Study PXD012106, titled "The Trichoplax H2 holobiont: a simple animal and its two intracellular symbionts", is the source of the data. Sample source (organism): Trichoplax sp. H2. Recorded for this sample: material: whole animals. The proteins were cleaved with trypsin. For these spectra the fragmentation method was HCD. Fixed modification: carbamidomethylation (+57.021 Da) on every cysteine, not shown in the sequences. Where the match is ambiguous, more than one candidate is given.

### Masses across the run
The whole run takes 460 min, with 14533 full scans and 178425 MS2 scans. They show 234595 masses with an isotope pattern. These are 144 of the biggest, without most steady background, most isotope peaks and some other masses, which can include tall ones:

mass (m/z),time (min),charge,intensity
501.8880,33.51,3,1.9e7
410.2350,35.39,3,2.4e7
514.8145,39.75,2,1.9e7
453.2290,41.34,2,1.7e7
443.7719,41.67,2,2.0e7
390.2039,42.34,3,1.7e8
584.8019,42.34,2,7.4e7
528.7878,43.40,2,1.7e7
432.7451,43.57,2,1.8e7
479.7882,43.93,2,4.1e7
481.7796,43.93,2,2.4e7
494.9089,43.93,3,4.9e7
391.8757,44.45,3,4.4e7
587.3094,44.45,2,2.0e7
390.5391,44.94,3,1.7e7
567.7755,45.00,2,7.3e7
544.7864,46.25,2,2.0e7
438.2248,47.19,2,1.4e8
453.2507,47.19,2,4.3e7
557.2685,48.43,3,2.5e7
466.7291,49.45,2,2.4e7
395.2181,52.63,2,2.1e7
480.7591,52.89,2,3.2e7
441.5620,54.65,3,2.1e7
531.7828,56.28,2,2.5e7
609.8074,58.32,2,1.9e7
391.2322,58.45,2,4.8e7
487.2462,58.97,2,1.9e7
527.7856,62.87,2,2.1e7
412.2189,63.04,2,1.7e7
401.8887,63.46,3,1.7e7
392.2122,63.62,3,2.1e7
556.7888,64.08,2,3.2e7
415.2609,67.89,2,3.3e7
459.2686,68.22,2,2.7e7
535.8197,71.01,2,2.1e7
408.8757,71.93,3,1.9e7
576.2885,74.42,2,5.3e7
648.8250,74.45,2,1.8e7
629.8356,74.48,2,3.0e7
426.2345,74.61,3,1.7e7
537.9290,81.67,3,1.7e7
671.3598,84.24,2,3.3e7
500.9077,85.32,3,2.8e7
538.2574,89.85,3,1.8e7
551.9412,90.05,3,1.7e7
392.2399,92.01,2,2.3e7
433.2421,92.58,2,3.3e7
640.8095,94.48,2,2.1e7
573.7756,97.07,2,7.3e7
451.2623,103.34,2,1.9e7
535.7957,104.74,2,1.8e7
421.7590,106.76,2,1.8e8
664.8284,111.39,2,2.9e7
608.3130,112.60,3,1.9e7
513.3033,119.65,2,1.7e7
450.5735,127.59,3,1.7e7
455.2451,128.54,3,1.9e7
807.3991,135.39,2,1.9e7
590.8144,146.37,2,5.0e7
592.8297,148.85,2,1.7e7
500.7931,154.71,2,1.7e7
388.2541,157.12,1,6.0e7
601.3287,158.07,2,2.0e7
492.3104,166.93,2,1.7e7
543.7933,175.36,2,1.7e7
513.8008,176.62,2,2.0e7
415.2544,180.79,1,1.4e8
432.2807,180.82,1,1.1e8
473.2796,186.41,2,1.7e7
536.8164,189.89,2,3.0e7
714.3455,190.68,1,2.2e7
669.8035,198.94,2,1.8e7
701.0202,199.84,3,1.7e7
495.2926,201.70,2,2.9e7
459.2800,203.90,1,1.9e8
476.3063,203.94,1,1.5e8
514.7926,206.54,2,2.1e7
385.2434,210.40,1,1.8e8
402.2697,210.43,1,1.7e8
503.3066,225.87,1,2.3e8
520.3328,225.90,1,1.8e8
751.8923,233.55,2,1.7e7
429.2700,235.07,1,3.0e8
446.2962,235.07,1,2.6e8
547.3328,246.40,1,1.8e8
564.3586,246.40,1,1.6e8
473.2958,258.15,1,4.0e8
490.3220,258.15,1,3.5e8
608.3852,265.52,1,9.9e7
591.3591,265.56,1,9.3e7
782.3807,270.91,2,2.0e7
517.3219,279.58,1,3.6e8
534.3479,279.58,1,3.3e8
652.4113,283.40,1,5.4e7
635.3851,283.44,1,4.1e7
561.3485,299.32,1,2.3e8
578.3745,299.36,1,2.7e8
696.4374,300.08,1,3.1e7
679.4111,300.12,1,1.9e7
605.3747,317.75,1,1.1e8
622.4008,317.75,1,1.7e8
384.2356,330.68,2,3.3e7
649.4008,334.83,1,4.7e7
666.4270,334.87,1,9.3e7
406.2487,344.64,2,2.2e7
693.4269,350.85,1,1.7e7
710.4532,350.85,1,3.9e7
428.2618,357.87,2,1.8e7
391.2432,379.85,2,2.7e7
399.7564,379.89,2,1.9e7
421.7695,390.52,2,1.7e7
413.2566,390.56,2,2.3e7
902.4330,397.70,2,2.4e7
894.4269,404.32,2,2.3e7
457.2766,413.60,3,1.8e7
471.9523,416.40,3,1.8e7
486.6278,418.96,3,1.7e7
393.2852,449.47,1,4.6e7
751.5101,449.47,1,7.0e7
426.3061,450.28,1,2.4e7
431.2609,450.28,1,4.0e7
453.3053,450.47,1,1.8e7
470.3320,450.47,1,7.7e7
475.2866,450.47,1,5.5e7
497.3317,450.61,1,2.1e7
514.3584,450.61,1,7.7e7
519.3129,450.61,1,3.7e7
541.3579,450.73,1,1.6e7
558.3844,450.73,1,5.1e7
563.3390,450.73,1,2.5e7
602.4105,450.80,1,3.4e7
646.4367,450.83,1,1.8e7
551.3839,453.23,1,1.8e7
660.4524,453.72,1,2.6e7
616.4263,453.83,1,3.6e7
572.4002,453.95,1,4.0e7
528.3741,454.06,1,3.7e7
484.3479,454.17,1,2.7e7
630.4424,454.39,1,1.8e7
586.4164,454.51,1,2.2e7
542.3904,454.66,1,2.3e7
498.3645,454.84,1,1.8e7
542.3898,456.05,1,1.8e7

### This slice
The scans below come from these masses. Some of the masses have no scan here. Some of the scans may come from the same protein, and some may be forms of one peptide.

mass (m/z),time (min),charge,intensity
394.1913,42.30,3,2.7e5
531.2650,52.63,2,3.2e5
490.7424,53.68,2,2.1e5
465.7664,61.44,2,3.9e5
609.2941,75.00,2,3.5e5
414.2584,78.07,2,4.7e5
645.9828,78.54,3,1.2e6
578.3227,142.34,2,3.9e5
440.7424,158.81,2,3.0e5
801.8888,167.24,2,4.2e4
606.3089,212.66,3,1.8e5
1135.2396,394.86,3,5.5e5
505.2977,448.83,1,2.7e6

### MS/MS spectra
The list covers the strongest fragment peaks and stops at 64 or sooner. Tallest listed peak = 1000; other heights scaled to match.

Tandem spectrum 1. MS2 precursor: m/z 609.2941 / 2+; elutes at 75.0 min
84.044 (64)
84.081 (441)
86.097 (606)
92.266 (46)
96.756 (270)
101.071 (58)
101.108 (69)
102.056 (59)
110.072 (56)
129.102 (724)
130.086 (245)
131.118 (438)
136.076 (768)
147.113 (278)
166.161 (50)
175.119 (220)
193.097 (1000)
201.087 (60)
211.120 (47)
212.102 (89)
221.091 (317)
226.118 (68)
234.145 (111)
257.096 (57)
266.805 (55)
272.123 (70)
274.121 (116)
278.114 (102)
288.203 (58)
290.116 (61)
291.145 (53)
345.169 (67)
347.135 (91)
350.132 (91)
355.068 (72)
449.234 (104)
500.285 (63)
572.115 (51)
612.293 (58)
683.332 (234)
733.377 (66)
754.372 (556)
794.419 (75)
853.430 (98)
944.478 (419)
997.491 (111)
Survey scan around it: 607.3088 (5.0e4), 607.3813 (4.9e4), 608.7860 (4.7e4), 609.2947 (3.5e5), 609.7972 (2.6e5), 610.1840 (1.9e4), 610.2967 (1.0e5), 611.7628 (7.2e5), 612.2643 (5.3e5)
Candidates:
1) GYGSVAAYSQSK	0.99
Marked peaks: Imm-Q-NH3 = 84.044; Imm-K-NH3 = 84.081; Imm-Q = 101.071; Imm-K = 101.108; y1-H2O = 129.102; y1-NH3 = 130.086; Imm-Y = 136.076; y1 = 147.113; a2 = 193.097; b2 = 221.091; y2 = 234.145; b3 = 278.114; b4-H2O = 347.135; y4 = 449.234; y5 = 612.293; y6 = 683.332; y7 = 754.372; y8 = 853.430; y10 = 997.491

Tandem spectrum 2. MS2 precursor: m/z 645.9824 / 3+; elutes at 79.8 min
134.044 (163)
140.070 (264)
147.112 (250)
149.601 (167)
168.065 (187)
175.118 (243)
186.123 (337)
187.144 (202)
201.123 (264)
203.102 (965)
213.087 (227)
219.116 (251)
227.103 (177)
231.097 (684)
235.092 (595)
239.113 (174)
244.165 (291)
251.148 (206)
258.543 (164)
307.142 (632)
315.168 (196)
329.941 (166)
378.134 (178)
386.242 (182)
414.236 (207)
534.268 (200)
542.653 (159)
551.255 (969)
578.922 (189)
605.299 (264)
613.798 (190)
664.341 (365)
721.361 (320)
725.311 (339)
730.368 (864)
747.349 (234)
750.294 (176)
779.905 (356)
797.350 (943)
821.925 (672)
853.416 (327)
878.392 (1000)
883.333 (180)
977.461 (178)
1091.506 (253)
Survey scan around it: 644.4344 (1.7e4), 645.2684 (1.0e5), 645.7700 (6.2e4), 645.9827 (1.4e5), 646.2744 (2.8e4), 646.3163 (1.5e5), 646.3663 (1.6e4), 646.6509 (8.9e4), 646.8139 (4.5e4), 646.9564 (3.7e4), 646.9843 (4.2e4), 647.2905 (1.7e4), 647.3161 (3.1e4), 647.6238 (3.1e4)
Candidates: unknown

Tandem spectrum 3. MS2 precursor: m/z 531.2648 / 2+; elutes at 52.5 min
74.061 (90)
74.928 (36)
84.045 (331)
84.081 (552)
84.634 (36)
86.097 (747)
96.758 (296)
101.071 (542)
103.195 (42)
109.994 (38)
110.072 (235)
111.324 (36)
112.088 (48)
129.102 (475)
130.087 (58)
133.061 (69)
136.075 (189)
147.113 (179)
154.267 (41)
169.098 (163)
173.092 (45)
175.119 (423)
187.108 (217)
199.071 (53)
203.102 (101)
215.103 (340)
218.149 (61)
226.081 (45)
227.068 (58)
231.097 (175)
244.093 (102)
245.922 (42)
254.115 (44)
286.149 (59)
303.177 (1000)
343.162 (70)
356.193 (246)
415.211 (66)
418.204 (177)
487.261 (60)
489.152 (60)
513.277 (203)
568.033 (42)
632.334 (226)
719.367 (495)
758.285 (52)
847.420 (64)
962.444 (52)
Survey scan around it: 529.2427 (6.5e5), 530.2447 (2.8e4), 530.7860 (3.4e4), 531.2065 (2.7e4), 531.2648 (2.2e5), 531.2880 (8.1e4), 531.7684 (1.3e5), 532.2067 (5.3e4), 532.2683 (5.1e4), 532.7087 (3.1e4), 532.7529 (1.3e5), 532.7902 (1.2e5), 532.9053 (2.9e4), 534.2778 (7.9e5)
Candidates:
1) VDQSTLDQR	0.99
Marked peaks: Imm-T = 74.061; Imm-Q-NH3 = 84.045; Imm-L/I = 86.097; Imm-Q = 101.071; Imm-R-NH3 = 112.088; y1 = 175.119; a2 = 187.108; b2 = 215.103; int DQ = 244.093; y2-NH3 = 286.149; y2 = 303.177; b3 = 343.162; y7-H2O++ = 415.211; y3 = 418.204; y4-H2O = 513.277; y5 = 632.334; y6 = 719.367; y7 = 847.420; y8 = 962.444

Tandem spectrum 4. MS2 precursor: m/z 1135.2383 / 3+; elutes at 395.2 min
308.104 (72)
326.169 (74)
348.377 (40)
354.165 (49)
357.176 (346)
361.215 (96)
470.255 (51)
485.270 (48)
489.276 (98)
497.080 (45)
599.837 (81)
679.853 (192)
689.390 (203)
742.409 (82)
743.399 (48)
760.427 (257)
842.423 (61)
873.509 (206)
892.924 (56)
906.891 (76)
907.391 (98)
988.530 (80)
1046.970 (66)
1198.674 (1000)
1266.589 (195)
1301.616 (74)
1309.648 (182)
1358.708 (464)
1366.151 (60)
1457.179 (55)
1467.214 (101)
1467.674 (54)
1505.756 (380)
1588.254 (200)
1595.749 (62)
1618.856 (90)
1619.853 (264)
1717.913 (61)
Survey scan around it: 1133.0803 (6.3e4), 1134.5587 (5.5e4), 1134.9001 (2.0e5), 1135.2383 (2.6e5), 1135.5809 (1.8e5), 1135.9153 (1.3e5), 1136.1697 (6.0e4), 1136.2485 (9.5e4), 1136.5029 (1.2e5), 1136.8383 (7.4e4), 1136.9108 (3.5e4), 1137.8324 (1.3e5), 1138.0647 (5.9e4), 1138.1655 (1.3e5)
Candidates:
1) GKEAVEDIIQQSGN(+0.98)SEVIFCPLDLASLQSVR	0.50
2) GKEAVEDIIQQ(+0.98)SGNSEVIFCPLDLASLQSVR	0.15
3) GKEAVEDIIQ(+0.98)QSGNSEVIFCPLDLASLQSVR	0.15
4) GKEAVEDIIQQSGNSEVIFCPLDLASLQSVR selected as M+1	0.15
Marked peaks (first sequence): int FC = 308.104; int PLD = 326.169; y3 = 361.215; int DIIQ = 470.255; b5 = 485.270; y4 = 489.276; y11++ = 599.837; y12++ = 679.853; y6 = 689.390; y7-H2O = 742.409; y7-NH3 = 743.399; y7 = 760.427; b8 = 842.423; y8 = 873.509; y9 = 988.530; y11 = 1198.674; y12 = 1358.708; y13 = 1505.756; y14 = 1618.856; y15 = 1717.913

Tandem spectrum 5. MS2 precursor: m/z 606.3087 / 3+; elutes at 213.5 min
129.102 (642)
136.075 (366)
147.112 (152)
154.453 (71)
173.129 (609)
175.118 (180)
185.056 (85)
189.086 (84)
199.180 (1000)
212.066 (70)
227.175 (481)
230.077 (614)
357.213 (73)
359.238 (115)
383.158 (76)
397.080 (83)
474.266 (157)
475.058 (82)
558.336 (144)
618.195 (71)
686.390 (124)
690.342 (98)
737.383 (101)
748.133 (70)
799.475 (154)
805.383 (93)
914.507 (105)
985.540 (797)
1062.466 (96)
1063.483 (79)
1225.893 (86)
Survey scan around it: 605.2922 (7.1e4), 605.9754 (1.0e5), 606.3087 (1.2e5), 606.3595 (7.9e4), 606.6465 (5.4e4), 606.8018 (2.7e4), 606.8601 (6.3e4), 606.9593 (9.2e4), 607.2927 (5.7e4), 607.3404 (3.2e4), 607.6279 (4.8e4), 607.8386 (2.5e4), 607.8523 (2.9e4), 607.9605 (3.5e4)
Candidates: unknown

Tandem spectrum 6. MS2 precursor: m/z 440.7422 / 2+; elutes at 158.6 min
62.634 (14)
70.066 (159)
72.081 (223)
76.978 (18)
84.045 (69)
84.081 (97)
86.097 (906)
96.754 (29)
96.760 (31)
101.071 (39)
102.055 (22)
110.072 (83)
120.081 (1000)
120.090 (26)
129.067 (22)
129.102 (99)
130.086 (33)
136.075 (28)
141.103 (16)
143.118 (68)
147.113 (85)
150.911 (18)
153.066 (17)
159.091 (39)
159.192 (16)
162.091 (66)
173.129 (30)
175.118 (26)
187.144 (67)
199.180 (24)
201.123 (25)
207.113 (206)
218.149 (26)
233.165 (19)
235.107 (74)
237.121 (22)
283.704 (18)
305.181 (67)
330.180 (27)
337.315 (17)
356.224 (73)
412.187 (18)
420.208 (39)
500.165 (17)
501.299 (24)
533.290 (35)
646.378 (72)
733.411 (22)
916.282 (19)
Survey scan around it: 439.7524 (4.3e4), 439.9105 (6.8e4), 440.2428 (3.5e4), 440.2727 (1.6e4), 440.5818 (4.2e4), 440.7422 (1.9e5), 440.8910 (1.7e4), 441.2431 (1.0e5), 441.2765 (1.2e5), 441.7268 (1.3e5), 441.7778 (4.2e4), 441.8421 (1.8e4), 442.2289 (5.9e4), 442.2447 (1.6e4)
Candidates:
1) FSLLDSAK	0.99
Marked peaks: Imm-K-NH3 = 84.081; Imm-L/I = 86.097; Imm-F = 120.081; y1-H2O = 129.102; y1-NH3 = 130.086; y1 = 147.113; y2-NH3 = 201.123; a2 = 207.113; y2 = 218.149; b2 = 235.107; y3 = 305.181; b3-H2O = 330.180; y4 = 420.208; y5 = 533.290; y6 = 646.378; y7 = 733.411

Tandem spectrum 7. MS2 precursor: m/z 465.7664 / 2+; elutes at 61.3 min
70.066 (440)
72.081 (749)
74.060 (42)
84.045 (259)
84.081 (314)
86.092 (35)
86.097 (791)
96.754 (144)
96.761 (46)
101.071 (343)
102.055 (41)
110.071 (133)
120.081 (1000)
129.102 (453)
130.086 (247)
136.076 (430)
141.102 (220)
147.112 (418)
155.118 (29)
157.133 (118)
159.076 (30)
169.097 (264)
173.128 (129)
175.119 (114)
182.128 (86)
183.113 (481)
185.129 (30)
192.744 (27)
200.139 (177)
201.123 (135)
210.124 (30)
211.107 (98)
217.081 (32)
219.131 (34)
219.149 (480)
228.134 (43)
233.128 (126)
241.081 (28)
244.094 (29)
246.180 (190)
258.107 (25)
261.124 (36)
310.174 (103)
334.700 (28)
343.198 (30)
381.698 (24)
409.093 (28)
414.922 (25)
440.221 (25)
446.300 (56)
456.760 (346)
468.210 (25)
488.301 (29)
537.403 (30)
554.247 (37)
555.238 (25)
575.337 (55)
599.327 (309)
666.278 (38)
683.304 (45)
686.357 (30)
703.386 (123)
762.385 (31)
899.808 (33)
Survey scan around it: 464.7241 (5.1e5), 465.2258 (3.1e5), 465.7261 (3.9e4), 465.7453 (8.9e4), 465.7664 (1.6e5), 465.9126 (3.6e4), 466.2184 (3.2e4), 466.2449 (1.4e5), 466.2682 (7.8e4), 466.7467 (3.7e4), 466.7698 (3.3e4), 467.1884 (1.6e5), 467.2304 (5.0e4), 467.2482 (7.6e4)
Candidates:
1) QVQESLVK	0.80
Marked peaks: Imm-V = 72.081; Imm-E-H2O = 84.045; Imm-K-NH3 = 84.081; Imm-L/I = 86.097; a1 = 101.071; Imm-E = 102.055; y1-H2O = 129.102; y1-NH3 = 130.086; y1 = 147.112; a2 = 200.139; b2-H2O = 210.124; b2-NH3 = 211.107; b2 = 228.134; y2 = 246.180; y6-H2O++ = 343.198; y4 = 446.300; p-H2O++ = 456.760; b4-NH3 = 468.210; b5-NH3 = 555.238; y5 = 575.337

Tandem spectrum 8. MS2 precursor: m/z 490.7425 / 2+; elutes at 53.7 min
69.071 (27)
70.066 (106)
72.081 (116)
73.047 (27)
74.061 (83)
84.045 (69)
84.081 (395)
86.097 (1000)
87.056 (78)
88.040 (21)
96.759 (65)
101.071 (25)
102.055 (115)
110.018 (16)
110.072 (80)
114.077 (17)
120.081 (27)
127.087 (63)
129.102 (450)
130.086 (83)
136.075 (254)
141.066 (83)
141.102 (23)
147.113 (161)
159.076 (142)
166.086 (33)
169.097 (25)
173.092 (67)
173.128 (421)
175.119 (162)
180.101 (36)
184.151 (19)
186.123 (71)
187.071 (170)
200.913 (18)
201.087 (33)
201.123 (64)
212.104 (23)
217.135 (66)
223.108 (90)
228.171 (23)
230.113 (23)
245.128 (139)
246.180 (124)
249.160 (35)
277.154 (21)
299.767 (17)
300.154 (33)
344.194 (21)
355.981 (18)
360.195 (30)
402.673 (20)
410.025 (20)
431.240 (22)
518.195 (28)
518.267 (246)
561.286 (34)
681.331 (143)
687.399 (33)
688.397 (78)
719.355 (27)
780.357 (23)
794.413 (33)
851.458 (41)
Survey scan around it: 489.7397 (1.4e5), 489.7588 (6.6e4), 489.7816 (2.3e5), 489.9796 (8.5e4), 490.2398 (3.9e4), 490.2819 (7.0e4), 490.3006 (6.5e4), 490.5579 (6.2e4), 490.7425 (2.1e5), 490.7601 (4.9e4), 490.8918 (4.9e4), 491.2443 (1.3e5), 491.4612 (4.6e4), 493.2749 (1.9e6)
Candidates:
1) GELYSNAAR	0.98
Marked peaks: Imm-E-H2O = 84.045; Imm-L/I = 86.097; Imm-N = 87.056; Imm-E = 102.055; Imm-Y = 136.075; a2 = 159.076; y1 = 175.119; b2 = 187.071; b3 = 300.154; y4 = 431.240; y5 = 518.267; y6 = 681.331; y7 = 794.413

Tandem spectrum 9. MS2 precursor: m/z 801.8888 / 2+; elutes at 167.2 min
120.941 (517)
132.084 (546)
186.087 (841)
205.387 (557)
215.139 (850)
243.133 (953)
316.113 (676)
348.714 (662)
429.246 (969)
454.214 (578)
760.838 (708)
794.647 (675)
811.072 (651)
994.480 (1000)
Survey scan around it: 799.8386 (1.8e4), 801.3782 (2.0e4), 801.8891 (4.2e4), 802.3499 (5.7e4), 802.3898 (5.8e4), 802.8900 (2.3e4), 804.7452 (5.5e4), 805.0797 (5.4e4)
Candidates:
1) DAEM(+15.99)PALEISTPQGK	0.60
Marked peaks: b3 = 316.113; y4 = 429.246

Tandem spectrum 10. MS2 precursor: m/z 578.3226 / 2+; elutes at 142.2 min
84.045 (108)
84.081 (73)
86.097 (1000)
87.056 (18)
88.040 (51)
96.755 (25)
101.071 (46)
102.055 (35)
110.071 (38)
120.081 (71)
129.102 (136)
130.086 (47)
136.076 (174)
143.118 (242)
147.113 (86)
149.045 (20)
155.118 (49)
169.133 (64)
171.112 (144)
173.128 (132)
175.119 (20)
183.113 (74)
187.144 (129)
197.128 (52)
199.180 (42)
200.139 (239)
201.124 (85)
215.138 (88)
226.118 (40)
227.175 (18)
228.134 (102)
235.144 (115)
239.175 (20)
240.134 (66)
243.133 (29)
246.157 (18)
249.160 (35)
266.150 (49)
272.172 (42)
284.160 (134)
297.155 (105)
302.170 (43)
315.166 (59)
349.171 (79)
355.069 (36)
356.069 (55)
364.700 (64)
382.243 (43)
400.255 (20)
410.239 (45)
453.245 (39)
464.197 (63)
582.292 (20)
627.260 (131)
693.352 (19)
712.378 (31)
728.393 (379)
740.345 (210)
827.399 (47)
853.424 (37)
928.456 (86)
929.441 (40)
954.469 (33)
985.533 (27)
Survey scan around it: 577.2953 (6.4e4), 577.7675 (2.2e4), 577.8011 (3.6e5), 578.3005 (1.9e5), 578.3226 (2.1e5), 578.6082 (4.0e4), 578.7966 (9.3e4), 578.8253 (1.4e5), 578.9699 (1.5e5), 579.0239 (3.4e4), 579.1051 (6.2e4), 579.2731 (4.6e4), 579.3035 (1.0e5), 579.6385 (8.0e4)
Candidates:
1) GLGSIPQNLEK	0.98
Marked peaks: Imm-E-H2O = 84.045; Imm-K-NH3 = 84.081; Imm-L/I = 86.097; Imm-N = 87.056; Imm-Q = 101.071; Imm-E = 102.055; y1-H2O = 129.102; y1-NH3 = 130.086; a2 = 143.118; y1 = 147.113; b2 = 171.112; a3 = 200.139; int LE-CO = 215.138; int PQ = 226.118; b3 = 228.134; int LE = 243.133; b4-H2O = 297.155; b4 = 315.166; y6++ = 364.700; b5-H2O = 410.239; int IPQN = 453.245; y6 = 728.393; y9 = 985.533
Probably mixed in: LSTILYDSDK [z=2] - b2 = 201.124; b3 = 302.170; y3 = 349.171; y4 = 464.197; y5 = 627.260; y6 = 740.345; y7 = 853.424

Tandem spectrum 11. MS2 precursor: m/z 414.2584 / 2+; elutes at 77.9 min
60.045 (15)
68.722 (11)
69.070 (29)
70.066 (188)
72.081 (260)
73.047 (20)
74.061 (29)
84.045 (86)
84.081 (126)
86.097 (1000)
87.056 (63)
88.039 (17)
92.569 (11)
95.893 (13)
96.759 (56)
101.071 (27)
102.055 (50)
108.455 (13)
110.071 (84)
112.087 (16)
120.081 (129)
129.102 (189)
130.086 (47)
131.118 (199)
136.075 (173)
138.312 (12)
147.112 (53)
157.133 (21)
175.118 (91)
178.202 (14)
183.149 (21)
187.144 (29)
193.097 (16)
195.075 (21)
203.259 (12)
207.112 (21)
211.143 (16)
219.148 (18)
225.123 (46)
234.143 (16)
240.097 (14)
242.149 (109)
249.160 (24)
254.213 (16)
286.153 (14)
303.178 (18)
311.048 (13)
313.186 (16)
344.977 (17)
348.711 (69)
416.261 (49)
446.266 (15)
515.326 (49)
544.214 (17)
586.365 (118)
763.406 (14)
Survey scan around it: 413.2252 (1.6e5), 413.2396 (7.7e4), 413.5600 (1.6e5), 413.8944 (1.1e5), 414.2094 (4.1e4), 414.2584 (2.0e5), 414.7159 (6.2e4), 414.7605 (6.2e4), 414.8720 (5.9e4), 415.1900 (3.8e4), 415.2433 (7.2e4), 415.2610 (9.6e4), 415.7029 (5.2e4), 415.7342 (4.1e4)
Candidates:
1) LQAVLQR	0.98
Marked peaks: Imm-V = 72.081; Imm-Q-NH3 = 84.045; Imm-L/I = 86.097; Imm-Q = 101.071; Imm-R-NH3 = 112.087; y1 = 175.118; b2-NH3 = 225.123; b2 = 242.149; y2-NH3 = 286.153; y2 = 303.178; b3 = 313.186; y3 = 416.261; y4 = 515.326; y5 = 586.365

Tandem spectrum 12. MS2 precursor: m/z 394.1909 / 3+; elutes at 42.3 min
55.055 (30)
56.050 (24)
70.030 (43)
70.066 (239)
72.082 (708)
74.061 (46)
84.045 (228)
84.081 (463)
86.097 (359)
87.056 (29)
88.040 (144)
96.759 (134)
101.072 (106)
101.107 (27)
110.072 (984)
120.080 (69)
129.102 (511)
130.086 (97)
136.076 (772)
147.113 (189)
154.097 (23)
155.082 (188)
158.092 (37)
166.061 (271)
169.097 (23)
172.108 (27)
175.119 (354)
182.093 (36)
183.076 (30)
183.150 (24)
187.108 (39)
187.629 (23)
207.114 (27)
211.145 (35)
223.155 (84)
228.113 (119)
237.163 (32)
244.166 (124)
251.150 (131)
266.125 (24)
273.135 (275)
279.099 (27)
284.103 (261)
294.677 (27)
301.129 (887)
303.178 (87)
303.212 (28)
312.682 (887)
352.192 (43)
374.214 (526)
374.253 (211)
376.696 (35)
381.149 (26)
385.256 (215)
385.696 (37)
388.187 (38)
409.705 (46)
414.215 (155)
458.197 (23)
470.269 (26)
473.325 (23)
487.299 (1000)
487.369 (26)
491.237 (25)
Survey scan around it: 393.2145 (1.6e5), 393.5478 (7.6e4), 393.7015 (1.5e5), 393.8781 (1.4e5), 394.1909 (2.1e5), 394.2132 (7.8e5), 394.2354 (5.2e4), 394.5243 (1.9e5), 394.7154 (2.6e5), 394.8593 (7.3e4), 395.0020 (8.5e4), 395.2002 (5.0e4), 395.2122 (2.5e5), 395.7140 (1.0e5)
Candidates:
1) QAYDDDVAKR	0.99
Marked peaks: Imm-V = 72.082; Imm-Q-NH3 = 84.045; Imm-K-NH3 = 84.081; Imm-D = 88.040; a1 = 101.072; Imm-K = 101.107; Imm-Y = 136.076; y1-NH3 = 158.092; a2 = 172.108; y1 = 175.119; b2-H2O = 182.093; b2-NH3 = 183.076; y3++ = 187.629; y4++ = 237.163; y5++ = 294.677; y2 = 303.212; y6++ = 352.192; y3 = 374.253; p-H2O+++ = 388.187; y7++ = 409.705; y4 = 473.325; y8++ = 491.237

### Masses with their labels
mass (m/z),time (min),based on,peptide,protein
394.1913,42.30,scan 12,QAYDDDVAKR,Retinol dehydrogenase 13 (B3RKK3)
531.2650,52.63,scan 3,VDQSTLDQR,Uncharacterized protein (B3S7Q9)
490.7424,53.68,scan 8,GELYSNAAR,Uncharacterized protein (B3S7Q9)
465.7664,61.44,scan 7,QVQESLVK (uncertain),"Dynactin subunit 2 (B3RTA3), if the peptide is right"
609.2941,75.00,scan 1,GYGSVAAYSQSK,Retinol dehydrogenase 13 (B3RKK3)
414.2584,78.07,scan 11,LQAVLQR,Dynactin subunit 2 (B3RTA3)
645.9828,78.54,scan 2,unknown,-
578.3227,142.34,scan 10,GLGSIPQNLEK,Uncharacterized protein (B3S7Q9)
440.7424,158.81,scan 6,FSLLDSAK,Dynactin subunit 2 (B3RTA3)
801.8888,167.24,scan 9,DAEM(+15.99)PALEISTPQGK (uncertain),"Uncharacterized protein (B3S7Q9), if the peptide is right"
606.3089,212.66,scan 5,unknown,-
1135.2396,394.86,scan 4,GKEAVEDIIQQSGN(+0.98)SEVIFCPLDLASLQSVR (uncertain),Retinol dehydrogenase 13 (B3RKK3)
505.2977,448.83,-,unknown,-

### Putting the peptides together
- Scans 1, 4 and 12: 3 peptides of Retinol dehydrogenase 13 (TRIADDRAFT_37121, B3RKK3, Trichoplax adhaerens). These scans cover residues 75-105, 192-203 and 298-307 of its 323 residues.
- Scans 3, 8 and 10: 3 peptides of Uncharacterized protein (TRIADDRAFT_60258, B3S7Q9, Trichoplax adhaerens). These scans cover residues 54-64, 128-136 and 515-523 of its 705 residues. Scan 9 may belong here too.
- Scans 6 and 11: 2 peptides of Dynactin subunit 2 (TRIADDRAFT_54892, B3RTA3, Trichoplax adhaerens). These scans cover residues 272-279 and 287-293 of its 409 residues. Scan 7 may belong here too.